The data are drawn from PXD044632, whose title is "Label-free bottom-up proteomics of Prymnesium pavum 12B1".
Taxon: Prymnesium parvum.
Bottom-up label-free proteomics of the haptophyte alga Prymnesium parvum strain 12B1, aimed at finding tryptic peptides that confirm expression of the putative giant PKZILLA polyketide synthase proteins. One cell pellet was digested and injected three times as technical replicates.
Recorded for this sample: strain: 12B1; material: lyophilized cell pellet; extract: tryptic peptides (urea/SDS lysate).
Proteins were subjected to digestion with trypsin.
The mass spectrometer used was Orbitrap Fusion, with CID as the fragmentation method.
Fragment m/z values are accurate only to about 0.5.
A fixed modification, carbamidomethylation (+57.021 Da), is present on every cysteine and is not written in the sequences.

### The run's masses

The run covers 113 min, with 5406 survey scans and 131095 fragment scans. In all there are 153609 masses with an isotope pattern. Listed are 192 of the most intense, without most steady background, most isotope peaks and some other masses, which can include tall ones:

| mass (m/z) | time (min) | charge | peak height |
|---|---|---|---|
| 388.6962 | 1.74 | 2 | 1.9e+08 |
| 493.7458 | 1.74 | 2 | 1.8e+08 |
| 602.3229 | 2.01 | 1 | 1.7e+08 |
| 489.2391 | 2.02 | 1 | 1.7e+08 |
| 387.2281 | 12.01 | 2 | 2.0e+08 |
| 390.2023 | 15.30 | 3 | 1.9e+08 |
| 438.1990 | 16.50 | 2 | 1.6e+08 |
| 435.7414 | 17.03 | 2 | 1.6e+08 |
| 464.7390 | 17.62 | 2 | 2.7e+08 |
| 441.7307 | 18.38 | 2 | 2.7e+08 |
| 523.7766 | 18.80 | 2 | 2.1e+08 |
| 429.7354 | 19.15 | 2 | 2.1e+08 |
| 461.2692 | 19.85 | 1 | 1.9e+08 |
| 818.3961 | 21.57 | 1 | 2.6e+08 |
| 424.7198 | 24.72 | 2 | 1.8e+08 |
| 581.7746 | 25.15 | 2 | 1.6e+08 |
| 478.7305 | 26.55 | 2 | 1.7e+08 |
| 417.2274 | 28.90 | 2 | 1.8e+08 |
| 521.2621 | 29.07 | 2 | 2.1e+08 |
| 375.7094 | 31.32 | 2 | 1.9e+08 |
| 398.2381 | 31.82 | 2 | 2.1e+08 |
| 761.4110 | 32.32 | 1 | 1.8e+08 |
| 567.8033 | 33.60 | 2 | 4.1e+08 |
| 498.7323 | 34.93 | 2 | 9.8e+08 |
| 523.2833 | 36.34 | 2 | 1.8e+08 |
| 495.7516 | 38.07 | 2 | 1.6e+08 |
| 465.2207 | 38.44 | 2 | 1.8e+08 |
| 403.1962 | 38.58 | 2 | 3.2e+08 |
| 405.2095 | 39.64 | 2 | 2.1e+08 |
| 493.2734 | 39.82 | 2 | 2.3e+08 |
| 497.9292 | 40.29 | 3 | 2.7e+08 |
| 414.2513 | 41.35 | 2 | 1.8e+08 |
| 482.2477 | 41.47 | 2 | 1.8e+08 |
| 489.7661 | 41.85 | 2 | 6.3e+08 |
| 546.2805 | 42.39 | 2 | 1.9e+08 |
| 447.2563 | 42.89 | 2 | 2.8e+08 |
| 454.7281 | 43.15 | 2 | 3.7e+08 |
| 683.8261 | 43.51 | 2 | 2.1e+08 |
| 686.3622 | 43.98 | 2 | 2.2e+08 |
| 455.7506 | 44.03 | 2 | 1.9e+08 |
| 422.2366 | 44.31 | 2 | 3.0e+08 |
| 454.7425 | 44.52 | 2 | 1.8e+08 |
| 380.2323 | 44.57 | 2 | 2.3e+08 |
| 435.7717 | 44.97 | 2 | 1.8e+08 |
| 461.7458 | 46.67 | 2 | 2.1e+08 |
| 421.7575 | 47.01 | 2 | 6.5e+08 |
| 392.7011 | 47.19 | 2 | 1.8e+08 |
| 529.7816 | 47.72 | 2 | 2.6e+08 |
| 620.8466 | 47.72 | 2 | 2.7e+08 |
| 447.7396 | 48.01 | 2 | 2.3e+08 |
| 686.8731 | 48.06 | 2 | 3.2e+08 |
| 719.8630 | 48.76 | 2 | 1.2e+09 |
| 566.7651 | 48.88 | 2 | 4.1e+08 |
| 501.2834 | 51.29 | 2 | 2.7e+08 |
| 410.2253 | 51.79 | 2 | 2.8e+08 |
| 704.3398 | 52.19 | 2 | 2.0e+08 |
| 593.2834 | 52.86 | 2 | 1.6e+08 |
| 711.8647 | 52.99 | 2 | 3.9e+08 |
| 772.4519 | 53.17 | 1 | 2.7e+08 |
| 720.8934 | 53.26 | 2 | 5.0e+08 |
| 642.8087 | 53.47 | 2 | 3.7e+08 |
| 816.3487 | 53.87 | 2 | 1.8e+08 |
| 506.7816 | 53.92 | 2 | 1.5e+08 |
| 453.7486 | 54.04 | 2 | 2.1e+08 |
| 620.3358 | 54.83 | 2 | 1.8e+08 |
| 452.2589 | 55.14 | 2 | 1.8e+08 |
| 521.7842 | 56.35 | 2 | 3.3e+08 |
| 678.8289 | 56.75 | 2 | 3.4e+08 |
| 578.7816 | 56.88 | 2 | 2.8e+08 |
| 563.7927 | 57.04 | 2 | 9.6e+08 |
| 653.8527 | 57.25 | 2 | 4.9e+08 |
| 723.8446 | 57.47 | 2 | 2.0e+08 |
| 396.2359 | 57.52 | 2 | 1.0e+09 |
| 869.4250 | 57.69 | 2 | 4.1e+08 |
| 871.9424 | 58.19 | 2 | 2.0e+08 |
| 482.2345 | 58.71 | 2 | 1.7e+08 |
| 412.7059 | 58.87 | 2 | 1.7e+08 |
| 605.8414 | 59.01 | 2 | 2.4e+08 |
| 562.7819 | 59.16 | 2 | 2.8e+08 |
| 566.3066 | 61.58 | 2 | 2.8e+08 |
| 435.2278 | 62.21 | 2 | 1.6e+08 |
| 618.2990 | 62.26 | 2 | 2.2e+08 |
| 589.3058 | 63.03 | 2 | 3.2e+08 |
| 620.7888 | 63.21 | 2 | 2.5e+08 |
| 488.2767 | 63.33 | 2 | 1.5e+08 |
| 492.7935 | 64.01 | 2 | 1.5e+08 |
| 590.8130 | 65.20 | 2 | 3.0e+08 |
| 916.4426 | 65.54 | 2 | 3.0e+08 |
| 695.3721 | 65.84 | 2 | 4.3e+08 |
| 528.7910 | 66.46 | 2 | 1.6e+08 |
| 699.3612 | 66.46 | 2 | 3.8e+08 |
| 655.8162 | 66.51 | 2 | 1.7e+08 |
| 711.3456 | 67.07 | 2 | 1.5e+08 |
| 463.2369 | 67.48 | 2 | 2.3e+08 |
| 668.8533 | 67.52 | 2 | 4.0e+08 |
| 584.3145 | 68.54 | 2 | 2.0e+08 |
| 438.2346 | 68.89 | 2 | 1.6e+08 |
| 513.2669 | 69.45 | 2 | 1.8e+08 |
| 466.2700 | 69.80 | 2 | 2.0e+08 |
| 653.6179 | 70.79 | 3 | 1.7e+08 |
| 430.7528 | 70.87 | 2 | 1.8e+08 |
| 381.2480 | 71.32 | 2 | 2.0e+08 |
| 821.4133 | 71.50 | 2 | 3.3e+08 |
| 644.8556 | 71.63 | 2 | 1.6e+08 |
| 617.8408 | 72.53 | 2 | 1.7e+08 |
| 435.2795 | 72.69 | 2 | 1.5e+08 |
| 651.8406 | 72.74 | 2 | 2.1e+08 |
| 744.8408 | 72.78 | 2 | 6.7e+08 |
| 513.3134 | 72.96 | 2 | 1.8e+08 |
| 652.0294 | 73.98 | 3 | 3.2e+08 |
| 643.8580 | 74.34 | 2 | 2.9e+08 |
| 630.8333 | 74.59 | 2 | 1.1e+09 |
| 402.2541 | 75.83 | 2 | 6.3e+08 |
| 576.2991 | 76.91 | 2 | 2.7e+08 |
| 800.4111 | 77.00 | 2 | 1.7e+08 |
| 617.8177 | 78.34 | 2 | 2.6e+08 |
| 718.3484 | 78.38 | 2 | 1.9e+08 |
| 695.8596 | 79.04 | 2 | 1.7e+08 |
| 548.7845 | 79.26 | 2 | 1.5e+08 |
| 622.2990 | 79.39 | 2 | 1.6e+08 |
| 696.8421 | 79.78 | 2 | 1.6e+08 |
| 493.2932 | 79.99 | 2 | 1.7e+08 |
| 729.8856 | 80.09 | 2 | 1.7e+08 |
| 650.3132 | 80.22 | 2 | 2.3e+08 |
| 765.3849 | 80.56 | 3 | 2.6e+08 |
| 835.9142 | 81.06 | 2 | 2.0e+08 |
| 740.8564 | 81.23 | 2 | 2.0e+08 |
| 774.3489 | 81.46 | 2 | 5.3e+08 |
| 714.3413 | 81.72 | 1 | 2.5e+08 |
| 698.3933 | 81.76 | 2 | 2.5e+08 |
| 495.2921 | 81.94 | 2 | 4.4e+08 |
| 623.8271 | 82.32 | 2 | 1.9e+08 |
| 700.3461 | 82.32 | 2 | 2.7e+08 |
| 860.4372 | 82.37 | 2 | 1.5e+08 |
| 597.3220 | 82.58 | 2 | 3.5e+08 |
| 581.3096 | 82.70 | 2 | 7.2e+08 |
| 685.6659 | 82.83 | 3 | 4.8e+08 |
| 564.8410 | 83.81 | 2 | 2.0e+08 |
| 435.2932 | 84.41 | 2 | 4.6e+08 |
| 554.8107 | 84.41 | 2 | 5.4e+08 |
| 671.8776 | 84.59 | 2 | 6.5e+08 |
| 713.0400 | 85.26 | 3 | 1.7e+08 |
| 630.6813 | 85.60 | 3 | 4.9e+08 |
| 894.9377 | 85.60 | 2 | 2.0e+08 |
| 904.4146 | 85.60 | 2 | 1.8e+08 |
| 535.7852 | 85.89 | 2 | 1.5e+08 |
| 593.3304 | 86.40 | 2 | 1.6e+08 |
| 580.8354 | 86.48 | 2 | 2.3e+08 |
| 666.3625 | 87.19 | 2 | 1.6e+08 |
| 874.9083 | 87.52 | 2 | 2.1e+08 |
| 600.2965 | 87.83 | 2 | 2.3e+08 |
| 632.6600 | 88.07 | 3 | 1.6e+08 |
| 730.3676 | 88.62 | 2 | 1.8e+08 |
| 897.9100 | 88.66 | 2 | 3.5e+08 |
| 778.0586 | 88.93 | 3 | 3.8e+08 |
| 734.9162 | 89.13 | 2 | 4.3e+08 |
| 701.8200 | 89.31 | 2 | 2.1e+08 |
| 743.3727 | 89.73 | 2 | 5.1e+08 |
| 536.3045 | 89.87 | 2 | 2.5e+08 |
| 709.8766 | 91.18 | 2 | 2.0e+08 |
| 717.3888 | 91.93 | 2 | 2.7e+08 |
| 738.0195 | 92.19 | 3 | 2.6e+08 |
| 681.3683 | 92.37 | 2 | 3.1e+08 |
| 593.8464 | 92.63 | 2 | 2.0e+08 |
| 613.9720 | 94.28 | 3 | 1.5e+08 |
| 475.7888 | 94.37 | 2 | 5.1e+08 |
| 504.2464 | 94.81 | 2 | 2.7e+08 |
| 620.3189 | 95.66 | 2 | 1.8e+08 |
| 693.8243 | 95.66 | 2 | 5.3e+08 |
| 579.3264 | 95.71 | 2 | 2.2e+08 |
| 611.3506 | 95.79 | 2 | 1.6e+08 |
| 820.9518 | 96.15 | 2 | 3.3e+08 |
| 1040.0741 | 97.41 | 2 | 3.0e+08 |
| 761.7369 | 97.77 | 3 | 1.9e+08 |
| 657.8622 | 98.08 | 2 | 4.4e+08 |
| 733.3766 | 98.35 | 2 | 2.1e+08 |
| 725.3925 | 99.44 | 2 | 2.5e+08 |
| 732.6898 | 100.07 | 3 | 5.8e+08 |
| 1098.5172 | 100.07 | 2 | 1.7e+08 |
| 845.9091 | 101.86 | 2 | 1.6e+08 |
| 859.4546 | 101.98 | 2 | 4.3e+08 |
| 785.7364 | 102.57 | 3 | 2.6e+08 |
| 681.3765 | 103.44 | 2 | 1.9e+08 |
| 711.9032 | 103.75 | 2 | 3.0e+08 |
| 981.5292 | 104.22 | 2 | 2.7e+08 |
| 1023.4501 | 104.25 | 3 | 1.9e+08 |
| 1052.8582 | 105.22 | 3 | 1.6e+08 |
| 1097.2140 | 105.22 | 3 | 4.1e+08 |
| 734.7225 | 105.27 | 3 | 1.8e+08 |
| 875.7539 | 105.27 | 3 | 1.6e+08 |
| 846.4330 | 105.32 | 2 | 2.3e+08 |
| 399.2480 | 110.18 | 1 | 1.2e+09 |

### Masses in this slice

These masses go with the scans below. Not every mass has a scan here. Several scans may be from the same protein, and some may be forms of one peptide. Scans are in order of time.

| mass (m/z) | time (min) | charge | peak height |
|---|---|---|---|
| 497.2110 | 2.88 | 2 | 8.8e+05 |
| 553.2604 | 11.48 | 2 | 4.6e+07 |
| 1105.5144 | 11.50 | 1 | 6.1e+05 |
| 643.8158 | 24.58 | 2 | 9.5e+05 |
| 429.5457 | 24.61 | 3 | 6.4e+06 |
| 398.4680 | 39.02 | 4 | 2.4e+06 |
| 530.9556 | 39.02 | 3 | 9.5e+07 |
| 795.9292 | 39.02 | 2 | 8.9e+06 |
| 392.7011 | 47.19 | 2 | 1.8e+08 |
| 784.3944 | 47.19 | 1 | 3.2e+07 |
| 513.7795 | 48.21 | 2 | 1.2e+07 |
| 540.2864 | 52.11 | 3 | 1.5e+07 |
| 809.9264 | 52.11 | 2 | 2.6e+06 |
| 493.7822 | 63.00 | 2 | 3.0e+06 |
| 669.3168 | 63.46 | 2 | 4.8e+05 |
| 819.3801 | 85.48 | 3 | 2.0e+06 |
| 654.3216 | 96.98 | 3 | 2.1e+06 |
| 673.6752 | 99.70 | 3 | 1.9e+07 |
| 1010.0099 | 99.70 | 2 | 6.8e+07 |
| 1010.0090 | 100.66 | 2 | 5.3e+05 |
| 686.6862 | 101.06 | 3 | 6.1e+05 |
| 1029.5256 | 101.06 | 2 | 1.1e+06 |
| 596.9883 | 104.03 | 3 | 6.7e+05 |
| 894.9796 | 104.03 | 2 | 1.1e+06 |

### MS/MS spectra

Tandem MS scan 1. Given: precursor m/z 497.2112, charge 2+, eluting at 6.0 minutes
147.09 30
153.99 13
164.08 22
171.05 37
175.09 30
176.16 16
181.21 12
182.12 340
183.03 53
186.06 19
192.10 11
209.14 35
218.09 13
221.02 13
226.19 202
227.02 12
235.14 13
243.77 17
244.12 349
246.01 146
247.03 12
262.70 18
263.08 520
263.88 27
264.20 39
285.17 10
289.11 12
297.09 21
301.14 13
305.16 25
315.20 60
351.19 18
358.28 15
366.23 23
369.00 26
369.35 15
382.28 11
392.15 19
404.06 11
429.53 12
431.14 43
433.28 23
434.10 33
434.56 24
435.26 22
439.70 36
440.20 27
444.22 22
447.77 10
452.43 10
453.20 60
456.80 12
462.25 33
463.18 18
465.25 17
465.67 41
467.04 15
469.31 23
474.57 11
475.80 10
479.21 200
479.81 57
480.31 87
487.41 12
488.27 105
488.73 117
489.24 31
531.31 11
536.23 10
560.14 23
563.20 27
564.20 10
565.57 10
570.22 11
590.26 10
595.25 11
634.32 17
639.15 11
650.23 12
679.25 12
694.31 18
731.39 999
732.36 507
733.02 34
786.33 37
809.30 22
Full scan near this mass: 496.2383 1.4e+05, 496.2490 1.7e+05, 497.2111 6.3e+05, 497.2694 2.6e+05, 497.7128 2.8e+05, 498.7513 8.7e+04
Labelled peaks: [(147.09, "y1"), (305.16, "y3"), (434.10, "y4"), (563.20, "y5"), (731.39, "y7"), (366.23, "y7++"), (439.70, "y8++"), (263.08, "b2"), (431.14, "b4"), (560.14, "b5"), (246.01, "b2-NH3"), (488.27, "precursor-H2O++"), (564.20, "y5 13C"), (732.36, "y7 13C")]
ID: DM(ox)PAEETGK - 0.99
Source protein: Tr-type G domain-containing protein (AB1Y20_019518, A0AB34JRC3)

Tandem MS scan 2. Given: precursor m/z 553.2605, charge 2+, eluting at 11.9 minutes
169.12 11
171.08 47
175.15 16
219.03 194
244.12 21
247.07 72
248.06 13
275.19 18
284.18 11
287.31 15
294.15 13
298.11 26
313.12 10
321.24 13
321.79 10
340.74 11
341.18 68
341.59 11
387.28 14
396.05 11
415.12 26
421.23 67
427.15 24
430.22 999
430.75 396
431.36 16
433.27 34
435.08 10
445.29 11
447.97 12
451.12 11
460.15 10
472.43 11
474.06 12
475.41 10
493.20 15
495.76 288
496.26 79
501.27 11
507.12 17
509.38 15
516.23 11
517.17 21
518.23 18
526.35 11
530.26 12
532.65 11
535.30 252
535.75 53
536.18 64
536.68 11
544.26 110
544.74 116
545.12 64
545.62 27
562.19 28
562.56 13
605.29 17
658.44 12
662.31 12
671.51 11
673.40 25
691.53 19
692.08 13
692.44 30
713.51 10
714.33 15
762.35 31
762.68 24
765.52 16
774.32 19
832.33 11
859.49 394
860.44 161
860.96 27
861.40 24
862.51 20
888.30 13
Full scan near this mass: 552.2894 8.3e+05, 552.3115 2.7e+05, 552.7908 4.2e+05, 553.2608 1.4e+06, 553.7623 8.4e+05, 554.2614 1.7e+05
Labelled peaks: [(433.27, "y4"), (562.19, "y5"), (762.35, "y7"), (859.49, "y8"), (430.22, "y8++"), (495.76, "y9++"), (247.07, "b2"), (415.12, "b4"), (421.23, "y8-H2O++"), (219.03, "a2"), (860.44, "y8 13C")]
ID: DMPAEETGKK - 0.99
Source protein: Tr-type G domain-containing protein (AB1Y20_019518, A0AB34JRC3)

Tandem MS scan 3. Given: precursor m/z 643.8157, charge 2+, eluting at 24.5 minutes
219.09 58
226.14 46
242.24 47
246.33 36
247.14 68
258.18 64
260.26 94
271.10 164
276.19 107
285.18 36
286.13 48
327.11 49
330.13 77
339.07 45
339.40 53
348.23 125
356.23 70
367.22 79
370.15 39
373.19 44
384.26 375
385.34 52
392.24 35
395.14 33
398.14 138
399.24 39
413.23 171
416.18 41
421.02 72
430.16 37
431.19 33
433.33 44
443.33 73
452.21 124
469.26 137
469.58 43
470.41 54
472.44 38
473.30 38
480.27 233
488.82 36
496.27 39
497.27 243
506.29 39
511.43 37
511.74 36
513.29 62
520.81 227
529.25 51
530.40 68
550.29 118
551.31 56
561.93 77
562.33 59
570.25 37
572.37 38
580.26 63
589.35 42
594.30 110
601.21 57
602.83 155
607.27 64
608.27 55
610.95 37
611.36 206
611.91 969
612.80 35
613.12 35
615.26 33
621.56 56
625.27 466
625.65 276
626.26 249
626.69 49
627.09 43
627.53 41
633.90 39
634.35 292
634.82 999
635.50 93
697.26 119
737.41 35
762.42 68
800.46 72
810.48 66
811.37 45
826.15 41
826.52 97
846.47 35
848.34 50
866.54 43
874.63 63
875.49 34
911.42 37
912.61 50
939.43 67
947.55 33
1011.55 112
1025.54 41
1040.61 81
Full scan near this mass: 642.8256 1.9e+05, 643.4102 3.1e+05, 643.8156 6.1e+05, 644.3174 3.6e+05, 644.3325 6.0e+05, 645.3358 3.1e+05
Labelled peaks: [(276.19, "y2"), (413.23, "y3"), (550.29, "y4"), (697.26, "y5"), (826.52, "y6"), (939.43, "y7"), (1040.61, "y8"), (520.81, "y8++"), (594.30, "y9++"), (247.14, "b2"), (348.23, "b3"), (737.41, "b6"), (1011.55, "b8"), (258.18, "y2-H2O"), (330.13, "b3-H2O"), (443.33, "b4-H2O"), (572.37, "b5-H2O"), (219.09, "a2"), (433.33, "a4"), (634.82, "precursor-H2O++"), (551.31, "y4 13C")]
ID: VFTIEM(ox)HHTR - 0.99
Source protein: Tr-type G domain-containing protein (AB1Y20_019518, A0AB34JRC3)

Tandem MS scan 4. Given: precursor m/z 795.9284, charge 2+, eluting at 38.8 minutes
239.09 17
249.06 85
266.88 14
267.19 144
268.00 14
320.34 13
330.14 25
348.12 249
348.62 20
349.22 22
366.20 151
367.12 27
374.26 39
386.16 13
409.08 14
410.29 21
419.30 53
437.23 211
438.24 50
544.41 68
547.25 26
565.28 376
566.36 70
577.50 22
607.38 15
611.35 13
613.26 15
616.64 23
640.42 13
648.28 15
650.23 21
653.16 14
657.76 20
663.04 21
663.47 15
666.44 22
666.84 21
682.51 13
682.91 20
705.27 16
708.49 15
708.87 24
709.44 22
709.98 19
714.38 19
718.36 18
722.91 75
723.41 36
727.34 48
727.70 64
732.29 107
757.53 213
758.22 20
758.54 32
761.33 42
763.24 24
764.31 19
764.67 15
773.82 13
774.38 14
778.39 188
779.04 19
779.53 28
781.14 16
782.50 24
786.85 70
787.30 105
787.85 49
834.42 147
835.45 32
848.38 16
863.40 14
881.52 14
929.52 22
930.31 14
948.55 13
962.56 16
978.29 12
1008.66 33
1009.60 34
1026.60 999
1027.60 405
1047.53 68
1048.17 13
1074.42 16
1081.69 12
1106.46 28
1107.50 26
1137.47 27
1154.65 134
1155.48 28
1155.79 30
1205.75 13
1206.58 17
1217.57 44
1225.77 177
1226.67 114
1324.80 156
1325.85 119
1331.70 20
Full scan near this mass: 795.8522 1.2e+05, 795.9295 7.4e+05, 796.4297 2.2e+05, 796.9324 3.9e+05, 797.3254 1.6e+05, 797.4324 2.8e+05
Labelled peaks: [(374.26, "y3"), (544.41, "y5"), (757.53, "y7"), (929.52, "y9"), (1026.60, "y10"), (1154.65, "y11"), (1225.77, "y12"), (1324.80, "y13"), (663.04, "y13++"), (267.19, "b2"), (366.20, "b3"), (437.23, "b4"), (565.28, "b5"), (834.42, "b8"), (1047.53, "b10"), (1217.57, "b12"), (1331.70, "b13"), (1008.66, "y10-H2O"), (1009.60, "y10-NH3"), (249.06, "b2-H2O"), (348.12, "b3-H2O"), (419.30, "b4-H2O"), (547.25, "b5-H2O"), (787.30, "precursor-H2O++"), (367.12, "b3 13C"), (438.24, "b4 13C"), (566.36, "b5 13C"), (835.45, "b8 13C"), (1027.60, "y10 13C"), (1155.48, "y11 13C"), (1226.67, "y12 13C"), (1325.85, "y13 13C")]
ID: HEVAKPGDNVGLNIK - 0.99
Source protein: Tr-type G domain-containing protein (AB1Y20_019518, A0AB34JRC3)

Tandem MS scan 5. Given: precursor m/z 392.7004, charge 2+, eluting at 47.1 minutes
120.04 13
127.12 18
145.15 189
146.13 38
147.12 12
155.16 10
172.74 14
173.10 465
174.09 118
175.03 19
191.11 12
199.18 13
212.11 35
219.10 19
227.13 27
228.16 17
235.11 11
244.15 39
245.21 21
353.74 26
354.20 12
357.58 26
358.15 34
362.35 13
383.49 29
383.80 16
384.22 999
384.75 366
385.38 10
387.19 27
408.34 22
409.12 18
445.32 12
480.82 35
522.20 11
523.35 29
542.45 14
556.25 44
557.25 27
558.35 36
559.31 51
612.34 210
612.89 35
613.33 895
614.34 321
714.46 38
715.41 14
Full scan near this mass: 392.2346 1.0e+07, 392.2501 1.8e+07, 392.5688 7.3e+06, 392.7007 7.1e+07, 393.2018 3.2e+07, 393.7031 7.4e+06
Labelled peaks: [(408.34, "y3"), (612.34, "y5"), (173.10, "b2"), (212.11, "b3-H2O"), (145.15, "a2")]
ID: ATGFNFK - 0.85
Source protein: Tr-type G domain-containing protein (AB1Y20_019518, A0AB34JRC3)

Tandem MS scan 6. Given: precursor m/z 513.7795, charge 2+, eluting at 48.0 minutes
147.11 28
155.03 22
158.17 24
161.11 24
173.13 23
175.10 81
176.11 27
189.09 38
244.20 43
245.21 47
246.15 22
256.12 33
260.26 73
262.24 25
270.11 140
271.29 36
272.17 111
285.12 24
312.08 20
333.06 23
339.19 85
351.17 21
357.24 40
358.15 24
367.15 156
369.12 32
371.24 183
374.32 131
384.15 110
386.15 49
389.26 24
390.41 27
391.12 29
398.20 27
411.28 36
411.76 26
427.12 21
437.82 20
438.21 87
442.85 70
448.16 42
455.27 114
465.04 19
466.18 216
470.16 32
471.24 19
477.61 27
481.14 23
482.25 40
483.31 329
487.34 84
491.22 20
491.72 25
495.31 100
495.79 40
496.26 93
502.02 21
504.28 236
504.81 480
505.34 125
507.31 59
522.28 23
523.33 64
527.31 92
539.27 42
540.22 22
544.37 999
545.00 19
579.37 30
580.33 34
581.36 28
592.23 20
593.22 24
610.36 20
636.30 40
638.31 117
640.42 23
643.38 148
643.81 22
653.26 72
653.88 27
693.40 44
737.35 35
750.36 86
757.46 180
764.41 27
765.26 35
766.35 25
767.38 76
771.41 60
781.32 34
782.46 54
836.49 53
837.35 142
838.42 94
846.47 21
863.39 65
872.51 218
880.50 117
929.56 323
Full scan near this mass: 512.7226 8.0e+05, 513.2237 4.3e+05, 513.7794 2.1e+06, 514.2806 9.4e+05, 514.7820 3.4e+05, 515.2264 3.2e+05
Compared with scan 4, this peptide measures about 564.30 Da lighter. Shared peaks include that scan's y3, y5, y7 and y9. Moved by the same mass: scan 4's b8 to 270.11 (b3 here), b10 to 483.31 (b5 here), b12 to 653.26 (b7 here), b13 to 767.38 (b8 here).
Labelled peaks: [(147.11, "y1"), (260.26, "y2"), (374.32, "y3"), (487.34, "y4"), (544.37, "y5"), (643.38, "y6"), (757.46, "y7"), (872.51, "y8"), (929.56, "y9"), (155.03, "b2"), (270.11, "b3"), (384.15, "b4"), (483.31, "b5"), (653.26, "b7"), (767.38, "b8"), (880.50, "b9"), (357.24, "y3-NH3"), (527.31, "y5-NH3"), (367.15, "b4-NH3"), (466.18, "b5-NH3"), (522.28, "b6-H2O"), (523.33, "b6-NH3"), (636.30, "b7-NH3"), (750.36, "b8-NH3"), (455.27, "a5"), (504.81, "precursor-H2O++")]
ID: PGDNVGLNIK - 0.99
Source protein: Tr-type G domain-containing protein (AB1Y20_019518, A0AB34JRC3)

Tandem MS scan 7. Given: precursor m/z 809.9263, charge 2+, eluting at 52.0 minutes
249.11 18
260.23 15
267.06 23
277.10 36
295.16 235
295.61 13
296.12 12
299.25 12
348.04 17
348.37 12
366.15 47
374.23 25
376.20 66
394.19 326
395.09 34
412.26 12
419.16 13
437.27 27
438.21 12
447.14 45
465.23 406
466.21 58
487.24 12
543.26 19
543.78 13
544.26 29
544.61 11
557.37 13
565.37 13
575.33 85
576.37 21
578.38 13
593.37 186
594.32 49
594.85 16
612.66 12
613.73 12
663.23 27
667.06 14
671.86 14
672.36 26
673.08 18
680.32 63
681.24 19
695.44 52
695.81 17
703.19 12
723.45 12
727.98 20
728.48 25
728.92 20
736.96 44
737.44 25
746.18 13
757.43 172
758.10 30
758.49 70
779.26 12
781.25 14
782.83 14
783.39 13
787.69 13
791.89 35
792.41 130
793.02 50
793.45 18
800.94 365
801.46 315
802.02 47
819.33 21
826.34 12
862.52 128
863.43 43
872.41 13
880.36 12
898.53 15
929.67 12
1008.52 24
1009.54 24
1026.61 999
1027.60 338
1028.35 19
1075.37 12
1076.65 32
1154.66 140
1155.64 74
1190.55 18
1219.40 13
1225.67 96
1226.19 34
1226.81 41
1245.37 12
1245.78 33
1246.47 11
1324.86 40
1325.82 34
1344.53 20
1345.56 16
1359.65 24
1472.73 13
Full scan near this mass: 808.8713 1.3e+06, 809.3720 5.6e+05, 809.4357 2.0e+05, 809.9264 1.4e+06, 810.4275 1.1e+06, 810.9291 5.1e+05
Compared with scan 4, the neutral mass is about 28.00 Da heavier. Recurring here: that scan's y3, y5, y7, y10, y11, y12 and y13. Shifted by that mass: scan 4's b2 to 295.16, b3 to 394.19, b4 to 465.23, b5 to 593.37, b8 to 862.52.
Labelled peaks: [(374.23, "y3"), (544.26, "y5"), (757.43, "y7"), (1026.61, "y10"), (1154.66, "y11"), (1225.67, "y12"), (1324.86, "y13"), (295.16, "b2"), (394.19, "b3"), (465.23, "b4"), (593.37, "b5"), (862.52, "b8"), (1245.78, "b12"), (1359.65, "b13"), (680.32, "b13++"), (1008.52, "y10-H2O"), (277.10, "b2-H2O"), (376.20, "b3-H2O"), (447.14, "b4-H2O"), (575.33, "b5-H2O"), (672.36, "b6-H2O"), (267.06, "a2"), (366.15, "a3"), (437.27, "a4"), (800.94, "precursor-H2O++"), (395.09, "b3 13C"), (466.21, "b4 13C"), (594.32, "b5 13C"), (863.43, "b8 13C"), (1027.60, "y10 13C"), (1155.64, "y11 13C"), (1325.82, "y13 13C")]
ID: (fo)-HEVAKPGDNVGLNIK - 0.85
Source protein: Tr-type G domain-containing protein (AB1Y20_019518, A0AB34JRC3)

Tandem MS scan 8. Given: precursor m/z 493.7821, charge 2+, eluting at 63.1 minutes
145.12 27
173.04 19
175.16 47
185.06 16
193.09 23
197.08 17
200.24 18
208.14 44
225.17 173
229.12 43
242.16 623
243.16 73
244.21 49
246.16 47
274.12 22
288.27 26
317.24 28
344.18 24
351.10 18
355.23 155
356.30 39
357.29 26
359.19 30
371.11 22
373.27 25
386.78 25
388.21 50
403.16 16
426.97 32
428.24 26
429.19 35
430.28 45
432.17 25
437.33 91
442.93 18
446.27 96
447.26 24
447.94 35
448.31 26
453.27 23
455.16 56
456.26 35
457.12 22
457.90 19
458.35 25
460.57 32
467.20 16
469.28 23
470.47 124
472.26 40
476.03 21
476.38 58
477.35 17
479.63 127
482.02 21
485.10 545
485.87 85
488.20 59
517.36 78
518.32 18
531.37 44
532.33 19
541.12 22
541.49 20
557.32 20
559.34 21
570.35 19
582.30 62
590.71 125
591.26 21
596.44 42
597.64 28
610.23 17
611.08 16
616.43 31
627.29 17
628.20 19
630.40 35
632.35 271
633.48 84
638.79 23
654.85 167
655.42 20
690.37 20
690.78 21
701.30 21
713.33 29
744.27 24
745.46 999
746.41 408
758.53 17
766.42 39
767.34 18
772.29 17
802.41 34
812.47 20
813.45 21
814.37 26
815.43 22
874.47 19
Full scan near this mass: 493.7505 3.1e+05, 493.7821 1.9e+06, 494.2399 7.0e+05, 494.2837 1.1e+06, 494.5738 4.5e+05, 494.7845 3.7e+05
Labelled peaks: [(175.16, "y1"), (288.27, "y2"), (359.19, "y3"), (446.27, "y4"), (517.36, "y5"), (632.35, "y6"), (745.46, "y7"), (437.33, "y8++"), (242.16, "b2"), (355.23, "b3"), (470.47, "b4"), (225.17, "b2-NH3"), (453.27, "b4-NH3"), (485.10, "precursor-H2O++"), (356.30, "b3 13C"), (447.26, "y4 13C"), (518.32, "y5 13C"), (633.48, "y6 13C"), (746.41, "y7 13C")]
ID: LQLDASAIR - 0.99
Source protein: UDP-glucose:glycoprotein glucosyltransferase (AB1Y20_009863, A0AB34K764)

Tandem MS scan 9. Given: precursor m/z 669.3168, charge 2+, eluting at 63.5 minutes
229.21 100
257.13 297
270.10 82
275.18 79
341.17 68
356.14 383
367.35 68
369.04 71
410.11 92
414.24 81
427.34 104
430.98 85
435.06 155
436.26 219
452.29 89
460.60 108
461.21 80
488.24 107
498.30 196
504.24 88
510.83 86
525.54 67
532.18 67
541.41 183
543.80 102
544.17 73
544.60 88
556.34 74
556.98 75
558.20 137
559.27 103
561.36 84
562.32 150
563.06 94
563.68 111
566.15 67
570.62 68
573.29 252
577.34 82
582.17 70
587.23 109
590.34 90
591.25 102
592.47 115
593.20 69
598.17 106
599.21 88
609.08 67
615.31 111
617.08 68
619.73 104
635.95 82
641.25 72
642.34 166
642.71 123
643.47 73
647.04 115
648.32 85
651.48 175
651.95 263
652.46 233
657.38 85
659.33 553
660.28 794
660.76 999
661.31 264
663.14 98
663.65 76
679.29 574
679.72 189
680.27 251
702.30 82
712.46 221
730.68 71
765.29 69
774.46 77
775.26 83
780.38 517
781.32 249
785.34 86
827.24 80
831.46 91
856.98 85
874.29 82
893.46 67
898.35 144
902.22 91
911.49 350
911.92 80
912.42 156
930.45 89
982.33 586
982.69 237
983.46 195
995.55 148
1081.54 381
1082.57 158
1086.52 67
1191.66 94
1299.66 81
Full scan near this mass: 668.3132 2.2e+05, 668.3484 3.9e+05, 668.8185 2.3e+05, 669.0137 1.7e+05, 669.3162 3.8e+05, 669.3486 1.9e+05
Labelled peaks: [(275.18, "y2"), (435.06, "y3"), (582.17, "y4"), (679.29, "y5"), (780.38, "y6"), (911.49, "y7"), (982.33, "y8"), (1081.54, "y9"), (257.13, "b3"), (356.14, "b4"), (427.34, "b5"), (558.20, "b6"), (659.33, "b7"), (1191.66, "b11"), (893.46, "y7-H2O"), (410.11, "b5-NH3"), (641.25, "b7-H2O"), (642.34, "b7-NH3"), (229.21, "a3"), (541.41, "y9++ or b6-NH3"), (660.76, "precursor-H2O++"), (781.32, "y6 13C"), (1082.57, "y9 13C")]
ID: NAAVAMTPFCQK - 0.99
Source protein: UDP-glucose:glycoprotein glucosyltransferase (AB1Y20_009863, A0AB34K764)

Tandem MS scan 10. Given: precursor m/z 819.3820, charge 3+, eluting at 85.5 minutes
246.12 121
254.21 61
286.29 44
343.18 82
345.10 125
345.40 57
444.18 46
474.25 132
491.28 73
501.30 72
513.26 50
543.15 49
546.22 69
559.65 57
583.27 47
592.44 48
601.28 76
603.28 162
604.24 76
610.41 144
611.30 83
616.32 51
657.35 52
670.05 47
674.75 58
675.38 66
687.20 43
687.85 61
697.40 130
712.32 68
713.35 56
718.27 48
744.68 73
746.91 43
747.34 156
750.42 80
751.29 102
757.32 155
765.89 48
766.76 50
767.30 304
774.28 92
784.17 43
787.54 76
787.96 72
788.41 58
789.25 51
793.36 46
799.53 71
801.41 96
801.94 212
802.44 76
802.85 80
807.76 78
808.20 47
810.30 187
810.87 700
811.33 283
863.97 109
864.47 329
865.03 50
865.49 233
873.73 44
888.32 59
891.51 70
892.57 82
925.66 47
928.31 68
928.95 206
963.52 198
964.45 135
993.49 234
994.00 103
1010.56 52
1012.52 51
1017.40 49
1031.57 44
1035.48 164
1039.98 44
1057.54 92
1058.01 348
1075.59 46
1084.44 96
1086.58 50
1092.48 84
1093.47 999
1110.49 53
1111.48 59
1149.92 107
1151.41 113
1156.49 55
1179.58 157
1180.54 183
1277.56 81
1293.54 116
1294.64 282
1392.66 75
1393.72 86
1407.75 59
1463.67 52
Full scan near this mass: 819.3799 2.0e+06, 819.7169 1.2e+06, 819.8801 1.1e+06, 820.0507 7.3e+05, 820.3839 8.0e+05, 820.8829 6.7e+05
Labelled peaks: [(513.26, "y4"), (610.41, "y5"), (891.51, "y8"), (747.34, "y14++"), (863.97, "y16++"), (1057.54, "y19++"), (1093.47, "y20++"), (1149.92, "y21++"), (343.18, "b4"), (601.28, "b6"), (1035.48, "b10"), (254.21, "b3-H2O"), (583.27, "b6-H2O"), (712.32, "b7-H2O"), (1017.40, "b10-H2O"), (774.28, "b15-H2O++"), (963.52, "b19-H2O++")]
ID: ASIAEEESFAADSEKPAIPHDEL - 0.99
Source protein: UDP-glucose:glycoprotein glucosyltransferase (AB1Y20_009863, A0AB34K764)

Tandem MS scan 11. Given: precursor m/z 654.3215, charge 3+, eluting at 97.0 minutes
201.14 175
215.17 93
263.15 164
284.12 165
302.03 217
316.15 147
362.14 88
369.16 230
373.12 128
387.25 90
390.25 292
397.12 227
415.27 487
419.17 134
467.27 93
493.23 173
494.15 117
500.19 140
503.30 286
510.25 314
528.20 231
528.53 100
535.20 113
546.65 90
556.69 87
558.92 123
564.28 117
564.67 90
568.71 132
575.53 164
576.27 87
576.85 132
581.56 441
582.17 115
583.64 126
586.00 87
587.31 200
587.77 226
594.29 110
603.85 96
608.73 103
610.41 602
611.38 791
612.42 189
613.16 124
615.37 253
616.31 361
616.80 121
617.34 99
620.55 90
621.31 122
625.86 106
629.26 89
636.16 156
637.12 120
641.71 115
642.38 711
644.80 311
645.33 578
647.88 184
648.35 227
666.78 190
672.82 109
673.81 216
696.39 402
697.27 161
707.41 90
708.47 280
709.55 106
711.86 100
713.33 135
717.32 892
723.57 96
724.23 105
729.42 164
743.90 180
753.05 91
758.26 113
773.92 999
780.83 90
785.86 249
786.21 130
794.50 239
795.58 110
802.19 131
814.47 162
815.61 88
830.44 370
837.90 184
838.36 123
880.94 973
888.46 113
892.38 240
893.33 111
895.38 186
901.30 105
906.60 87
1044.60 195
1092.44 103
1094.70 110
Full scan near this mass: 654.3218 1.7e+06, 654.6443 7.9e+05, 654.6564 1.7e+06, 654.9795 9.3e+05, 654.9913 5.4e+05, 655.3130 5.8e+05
Labelled peaks: [(616.31, "y11++"), (673.81, "y12++"), (717.32, "y13++"), (773.92, "y14++"), (830.44, "y15++"), (880.94, "y16++"), (201.14, "b2"), (302.03, "b3"), (415.27, "b4"), (615.37, "b6"), (888.46, "b9"), (581.56, "b12++"), (284.12, "b3-H2O"), (587.77, "y10++ or y16+++")]
ID: AETLLSDGTADSLLFDHR - 0.90
Source protein: UDP-glucose:glycoprotein glucosyltransferase (AB1Y20_009863, A0AB34K764)

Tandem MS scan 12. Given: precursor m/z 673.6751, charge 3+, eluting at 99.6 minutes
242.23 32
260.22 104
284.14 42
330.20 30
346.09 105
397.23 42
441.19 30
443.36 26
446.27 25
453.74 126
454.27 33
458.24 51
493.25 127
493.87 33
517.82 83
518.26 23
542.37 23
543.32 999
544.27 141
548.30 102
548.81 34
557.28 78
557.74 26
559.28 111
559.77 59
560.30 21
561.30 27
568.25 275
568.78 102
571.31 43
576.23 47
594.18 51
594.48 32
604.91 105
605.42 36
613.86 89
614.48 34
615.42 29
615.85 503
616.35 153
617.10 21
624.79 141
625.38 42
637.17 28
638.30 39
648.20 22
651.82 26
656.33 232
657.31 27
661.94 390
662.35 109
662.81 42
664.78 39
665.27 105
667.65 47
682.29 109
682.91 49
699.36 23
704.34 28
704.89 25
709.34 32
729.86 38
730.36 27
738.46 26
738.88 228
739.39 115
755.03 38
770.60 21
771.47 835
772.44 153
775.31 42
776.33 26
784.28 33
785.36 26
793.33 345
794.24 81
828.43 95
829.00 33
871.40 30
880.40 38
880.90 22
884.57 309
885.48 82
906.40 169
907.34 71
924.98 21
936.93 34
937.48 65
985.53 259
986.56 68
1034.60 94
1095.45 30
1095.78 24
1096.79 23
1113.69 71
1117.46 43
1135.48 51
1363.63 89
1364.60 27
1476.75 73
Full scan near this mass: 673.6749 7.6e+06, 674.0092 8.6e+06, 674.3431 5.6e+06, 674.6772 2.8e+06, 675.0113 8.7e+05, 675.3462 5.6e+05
Labelled peaks: [(260.22, "y2"), (446.27, "y4"), (543.32, "y5"), (656.33, "y6"), (771.47, "y7"), (884.57, "y8"), (985.53, "y9"), (1113.69, "y10"), (557.28, "y10++"), (613.86, "y11++"), (346.09, "b3"), (594.18, "b5"), (665.27, "b6"), (793.33, "b7"), (906.40, "b8"), (453.74, "b8++"), (1034.60, "b9"), (517.82, "b9++"), (1135.48, "b10"), (568.25, "b10++"), (624.79, "b11++"), (1363.63, "b12"), (682.29, "b12++"), (1476.75, "b13"), (738.88, "b13++"), (880.40, "b16++"), (936.93, "b17++"), (242.23, "y2-H2O"), (548.30, "y10-H2O++"), (604.91, "y11-H2O++"), (828.43, "y15-H2O++"), (576.23, "b5-H2O"), (648.20, "b6-NH3"), (775.31, "b7-H2O"), (1117.46, "b10-H2O"), (559.28, "b10-H2O++"), (615.85, "b11-H2O++"), (493.25, "b4 or y9++"), (544.27, "y5 13C"), (657.31, "y6 13C"), (772.44, "y7 13C"), (794.24, "b7 13C"), (885.48, "y8 13C"), (907.34, "b8 13C"), (986.56, "y9 13C"), (1364.60, "b12 13C")]
ID: CGQFTAQIQTLDIPGEIK - 0.99
Source protein: Tr-type G domain-containing protein (AB1Y20_019518, A0AB34JRC3)

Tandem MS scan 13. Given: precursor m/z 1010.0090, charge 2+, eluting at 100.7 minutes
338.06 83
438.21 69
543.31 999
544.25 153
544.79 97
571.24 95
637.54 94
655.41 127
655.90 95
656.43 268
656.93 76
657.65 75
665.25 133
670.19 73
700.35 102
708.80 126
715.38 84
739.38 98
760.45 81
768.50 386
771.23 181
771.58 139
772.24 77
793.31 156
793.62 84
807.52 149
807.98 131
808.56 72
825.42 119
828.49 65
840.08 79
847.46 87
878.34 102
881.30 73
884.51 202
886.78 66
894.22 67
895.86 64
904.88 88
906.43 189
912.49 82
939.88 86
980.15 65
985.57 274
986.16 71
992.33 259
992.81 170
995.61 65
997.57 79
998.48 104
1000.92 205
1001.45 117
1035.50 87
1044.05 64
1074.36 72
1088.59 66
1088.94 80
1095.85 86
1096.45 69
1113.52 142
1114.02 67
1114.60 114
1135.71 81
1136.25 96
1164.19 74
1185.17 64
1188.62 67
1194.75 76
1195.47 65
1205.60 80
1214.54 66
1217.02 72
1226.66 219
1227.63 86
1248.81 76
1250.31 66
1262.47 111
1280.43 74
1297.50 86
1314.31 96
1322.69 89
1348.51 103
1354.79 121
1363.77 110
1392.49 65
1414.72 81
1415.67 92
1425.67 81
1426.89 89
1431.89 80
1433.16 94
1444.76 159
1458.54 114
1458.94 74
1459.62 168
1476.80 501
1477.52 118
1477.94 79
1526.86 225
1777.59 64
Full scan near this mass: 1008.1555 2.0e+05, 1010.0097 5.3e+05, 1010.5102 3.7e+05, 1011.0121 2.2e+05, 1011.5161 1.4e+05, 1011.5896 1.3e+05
The same neutral mass as scan 12, in a different charge state. The peaks in common include scan 12's b8, b12, b13, y5, y6, y8, y9 and y10.
Labelled peaks: [(543.31, "y5"), (656.43, "y6"), (884.51, "y8"), (985.57, "y9"), (1113.52, "y10"), (1226.66, "y11"), (1354.79, "y12"), (1425.67, "y13"), (1526.86, "y14"), (665.25, "b6"), (793.31, "b7"), (906.43, "b8"), (1248.81, "b11"), (1363.77, "b12"), (1476.80, "b13"), (828.49, "y15-H2O++"), (1459.62, "b13-NH3"), (878.34, "a8"), (1000.92, "precursor-H2O++"), (544.25, "y5 13C"), (1227.63, "y11 13C")]
ID: CGQFTAQIQTLDIPGEIK - 0.99
Source protein: Tr-type G domain-containing protein (AB1Y20_019518, A0AB34JRC3)

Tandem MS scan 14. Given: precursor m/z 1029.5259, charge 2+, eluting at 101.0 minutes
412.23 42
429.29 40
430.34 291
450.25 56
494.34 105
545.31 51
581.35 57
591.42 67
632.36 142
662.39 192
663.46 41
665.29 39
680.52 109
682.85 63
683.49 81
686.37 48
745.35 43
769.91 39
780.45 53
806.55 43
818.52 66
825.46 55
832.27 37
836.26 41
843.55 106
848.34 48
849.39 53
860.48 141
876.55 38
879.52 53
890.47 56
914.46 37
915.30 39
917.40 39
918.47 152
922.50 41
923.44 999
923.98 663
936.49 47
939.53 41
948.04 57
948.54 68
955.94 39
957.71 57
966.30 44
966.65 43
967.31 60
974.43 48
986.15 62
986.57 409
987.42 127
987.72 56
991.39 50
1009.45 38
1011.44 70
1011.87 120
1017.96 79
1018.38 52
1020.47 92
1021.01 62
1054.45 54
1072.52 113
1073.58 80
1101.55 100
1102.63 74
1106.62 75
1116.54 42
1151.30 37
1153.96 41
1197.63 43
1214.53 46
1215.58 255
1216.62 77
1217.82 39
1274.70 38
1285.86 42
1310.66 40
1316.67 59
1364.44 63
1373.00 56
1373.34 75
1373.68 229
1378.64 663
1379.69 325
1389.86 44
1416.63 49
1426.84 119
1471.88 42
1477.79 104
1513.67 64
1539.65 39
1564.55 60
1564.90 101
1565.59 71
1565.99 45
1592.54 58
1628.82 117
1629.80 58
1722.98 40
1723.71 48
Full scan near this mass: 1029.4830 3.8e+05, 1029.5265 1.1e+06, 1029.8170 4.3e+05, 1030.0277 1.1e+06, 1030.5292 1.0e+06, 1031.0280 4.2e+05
Labelled peaks: [(430.34, "y4"), (545.31, "y5"), (632.36, "y6"), (986.57, "y9"), (1101.55, "y10"), (1215.58, "y11"), (1378.64, "y12"), (1477.79, "y13"), (1564.90, "y14"), (923.44, "y17++"), (494.34, "b5"), (581.35, "b6"), (680.52, "b7"), (843.55, "b8"), (957.71, "b9"), (1072.52, "b10"), (1426.84, "b13"), (1628.82, "b15"), (1197.63, "y11-H2O"), (662.39, "b7-H2O"), (825.46, "b8-H2O"), (939.53, "b9-H2O"), (1020.47, "precursor-H2O++"), (987.42, "y9 13C"), (1073.58, "b10 13C"), (1102.63, "y10 13C"), (1216.62, "y11 13C"), (1379.69, "y12 13C"), (1629.80, "b15 13C")]
ID: LVPLASVYNDPAWSDPSVK - 0.99
Source protein: UDP-glucose:glycoprotein glucosyltransferase (AB1Y20_009863, A0AB34K764)

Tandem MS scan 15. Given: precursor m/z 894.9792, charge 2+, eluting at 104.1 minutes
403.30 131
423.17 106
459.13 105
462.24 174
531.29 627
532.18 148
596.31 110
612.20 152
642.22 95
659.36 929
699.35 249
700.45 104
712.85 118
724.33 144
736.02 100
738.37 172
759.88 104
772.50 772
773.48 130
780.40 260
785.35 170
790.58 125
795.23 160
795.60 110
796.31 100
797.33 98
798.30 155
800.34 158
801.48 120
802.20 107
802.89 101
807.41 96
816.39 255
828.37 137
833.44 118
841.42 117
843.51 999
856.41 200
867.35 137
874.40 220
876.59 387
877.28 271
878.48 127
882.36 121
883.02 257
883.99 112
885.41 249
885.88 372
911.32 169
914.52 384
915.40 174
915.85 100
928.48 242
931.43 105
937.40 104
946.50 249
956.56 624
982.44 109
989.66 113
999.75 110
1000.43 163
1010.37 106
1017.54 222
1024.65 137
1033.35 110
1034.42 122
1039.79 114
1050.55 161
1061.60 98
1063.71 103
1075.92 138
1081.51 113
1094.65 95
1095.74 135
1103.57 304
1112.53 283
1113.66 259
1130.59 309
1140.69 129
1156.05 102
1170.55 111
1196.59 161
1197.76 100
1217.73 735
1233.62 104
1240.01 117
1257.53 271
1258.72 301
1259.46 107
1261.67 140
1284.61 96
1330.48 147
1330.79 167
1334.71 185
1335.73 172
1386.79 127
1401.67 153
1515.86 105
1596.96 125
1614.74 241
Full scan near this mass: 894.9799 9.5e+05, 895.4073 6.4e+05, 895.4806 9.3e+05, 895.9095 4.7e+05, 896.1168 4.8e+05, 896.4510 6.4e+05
Labelled peaks: [(403.30, "y3"), (531.29, "y4"), (659.36, "y5"), (772.50, "y6"), (843.51, "y7"), (956.56, "y8"), (1103.57, "y9"), (1217.73, "y10"), (1330.79, "y11"), (1401.67, "y12"), (780.40, "y14++"), (459.13, "b6"), (833.44, "b9"), (946.50, "b10"), (1017.54, "b11"), (1130.59, "b12"), (1258.72, "b13"), (1386.79, "b14"), (1515.86, "b15"), (816.39, "b9-NH3"), (928.48, "b10-H2O"), (885.88, "precursor-H2O++"), (532.18, "y4 13C"), (773.48, "y6 13C")]
ID: AGTSAALNFLALQQEVR - 0.99
Source protein: UDP-glucose:glycoprotein glucosyltransferase (AB1Y20_009863, A0AB34K764)

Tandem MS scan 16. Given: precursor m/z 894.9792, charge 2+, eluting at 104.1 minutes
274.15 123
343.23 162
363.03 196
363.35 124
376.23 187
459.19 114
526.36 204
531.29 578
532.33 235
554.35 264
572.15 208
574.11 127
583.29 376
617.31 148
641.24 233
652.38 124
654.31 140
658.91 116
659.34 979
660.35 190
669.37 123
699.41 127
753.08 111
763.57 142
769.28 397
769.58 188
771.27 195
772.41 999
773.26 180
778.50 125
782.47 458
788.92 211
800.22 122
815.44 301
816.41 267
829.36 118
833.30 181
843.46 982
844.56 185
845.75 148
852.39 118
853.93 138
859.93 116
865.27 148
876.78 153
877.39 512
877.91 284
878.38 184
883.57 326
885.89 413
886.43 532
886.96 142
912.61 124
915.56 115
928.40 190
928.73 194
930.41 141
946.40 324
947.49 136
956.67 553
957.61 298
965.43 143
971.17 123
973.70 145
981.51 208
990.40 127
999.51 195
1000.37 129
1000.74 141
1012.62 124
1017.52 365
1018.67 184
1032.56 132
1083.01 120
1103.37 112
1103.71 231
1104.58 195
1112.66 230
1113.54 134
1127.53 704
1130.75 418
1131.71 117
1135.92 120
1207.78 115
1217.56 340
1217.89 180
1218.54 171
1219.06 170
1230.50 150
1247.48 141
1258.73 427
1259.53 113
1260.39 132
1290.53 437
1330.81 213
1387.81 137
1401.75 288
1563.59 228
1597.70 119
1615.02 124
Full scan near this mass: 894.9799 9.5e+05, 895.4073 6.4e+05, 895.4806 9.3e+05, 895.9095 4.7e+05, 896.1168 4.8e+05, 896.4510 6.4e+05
Same precursor as scan 15 and at about the same time. Shared peaks include scan 15's y5, y6, y7, y8, y9, y10, y11 and y12.
Labelled peaks: [(274.15, "y2"), (531.29, "y4"), (659.34, "y5"), (772.41, "y6"), (843.46, "y7"), (956.67, "y8"), (1103.71, "y9"), (1217.56, "y10"), (1330.81, "y11"), (1401.75, "y12"), (459.19, "b6"), (572.15, "b7"), (946.40, "b10"), (1017.52, "b11"), (1130.75, "b12"), (1258.73, "b13"), (554.35, "b7-H2O"), (669.37, "b8-NH3"), (815.44, "b9-H2O"), (928.40, "b10-H2O"), (999.51, "b11-H2O"), (1112.66, "b12-H2O"), (886.43, "precursor-H2O++"), (532.33, "y4 13C"), (660.35, "y5 13C"), (773.26, "y6 13C"), (844.56, "y7 13C"), (947.49, "b10 13C"), (957.61, "y8 13C"), (1000.37, "b11-H2O 13C"), (1018.67, "b11 13C"), (1104.58, "y9 13C"), (1131.71, "b12 13C")]
ID: AGTSAALNFLALQQEVR - 0.99
Source protein: UDP-glucose:glycoprotein glucosyltransferase (AB1Y20_009863, A0AB34K764)

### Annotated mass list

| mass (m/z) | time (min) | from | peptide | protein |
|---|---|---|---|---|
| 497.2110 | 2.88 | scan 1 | DM(ox)PAEETGK | Tr-type G domain-containing protein (A0AB34JRC3) |
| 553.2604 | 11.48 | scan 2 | DMPAEETGKK | Tr-type G domain-containing protein (A0AB34JRC3) |
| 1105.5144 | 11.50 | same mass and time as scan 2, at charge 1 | DMPAEETGKK | Tr-type G domain-containing protein (A0AB34JRC3) |
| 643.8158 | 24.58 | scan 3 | VFTIEM(ox)HHTR | Tr-type G domain-containing protein (A0AB34JRC3) |
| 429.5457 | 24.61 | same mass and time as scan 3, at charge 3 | VFTIEM(ox)HHTR | Tr-type G domain-containing protein (A0AB34JRC3) |
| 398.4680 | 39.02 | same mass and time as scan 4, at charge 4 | HEVAKPGDNVGLNIK | Tr-type G domain-containing protein (A0AB34JRC3) |
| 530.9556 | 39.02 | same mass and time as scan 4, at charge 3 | HEVAKPGDNVGLNIK | Tr-type G domain-containing protein (A0AB34JRC3) |
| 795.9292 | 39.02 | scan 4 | HEVAKPGDNVGLNIK | Tr-type G domain-containing protein (A0AB34JRC3) |
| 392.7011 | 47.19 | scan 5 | ATGFNFK | Tr-type G domain-containing protein (A0AB34JRC3) |
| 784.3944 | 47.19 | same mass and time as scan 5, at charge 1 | ATGFNFK | Tr-type G domain-containing protein (A0AB34JRC3) |
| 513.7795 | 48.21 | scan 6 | PGDNVGLNIK | Tr-type G domain-containing protein (A0AB34JRC3) |
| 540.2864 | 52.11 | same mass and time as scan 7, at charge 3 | (fo)-HEVAKPGDNVGLNIK | Tr-type G domain-containing protein (A0AB34JRC3) |
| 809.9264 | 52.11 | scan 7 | (fo)-HEVAKPGDNVGLNIK | Tr-type G domain-containing protein (A0AB34JRC3) |
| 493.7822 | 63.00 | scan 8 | LQLDASAIR | UDP-glucose:glycoprotein glucosyltransferase (A0AB34K764) |
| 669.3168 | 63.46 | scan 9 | NAAVAMTPFCQK | UDP-glucose:glycoprotein glucosyltransferase (A0AB34K764) |
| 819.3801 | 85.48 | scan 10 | ASIAEEESFAADSEKPAIPHDEL | UDP-glucose:glycoprotein glucosyltransferase (A0AB34K764) |
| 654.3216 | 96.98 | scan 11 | AETLLSDGTADSLLFDHR | UDP-glucose:glycoprotein glucosyltransferase (A0AB34K764) |
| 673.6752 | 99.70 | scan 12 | CGQFTAQIQTLDIPGEIK | Tr-type G domain-containing protein (A0AB34JRC3) |
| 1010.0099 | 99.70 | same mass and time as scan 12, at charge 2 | CGQFTAQIQTLDIPGEIK | Tr-type G domain-containing protein (A0AB34JRC3) |
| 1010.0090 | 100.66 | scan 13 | CGQFTAQIQTLDIPGEIK | Tr-type G domain-containing protein (A0AB34JRC3) |
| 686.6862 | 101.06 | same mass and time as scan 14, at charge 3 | LVPLASVYNDPAWSDPSVK | UDP-glucose:glycoprotein glucosyltransferase (A0AB34K764) |
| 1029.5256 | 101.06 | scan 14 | LVPLASVYNDPAWSDPSVK | UDP-glucose:glycoprotein glucosyltransferase (A0AB34K764) |
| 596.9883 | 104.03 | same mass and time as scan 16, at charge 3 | AGTSAALNFLALQQEVR | UDP-glucose:glycoprotein glucosyltransferase (A0AB34K764) |
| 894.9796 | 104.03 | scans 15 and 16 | AGTSAALNFLALQQEVR | UDP-glucose:glycoprotein glucosyltransferase (A0AB34K764) |

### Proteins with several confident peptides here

- Scans 1, 2, 3, 4, 5, 6, 7, 12 and 13: 7 peptides of Tr-type G domain-containing protein (AB1Y20_019518, A0AB34JRC3). These scans cover residues 309-333, 358-375, 393-399 and 467-476 of its 478 residues.
- Scans 8, 9, 10, 11, 14, 15 and 16: 6 peptides of UDP-glucose:glycoprotein glucosyltransferase (AB1Y20_009863, A0AB34K764). These scans cover residues 413-421, 543-561, 612-628, 911-928, 1467-1478 and 1614-1636 of its 1636 residues.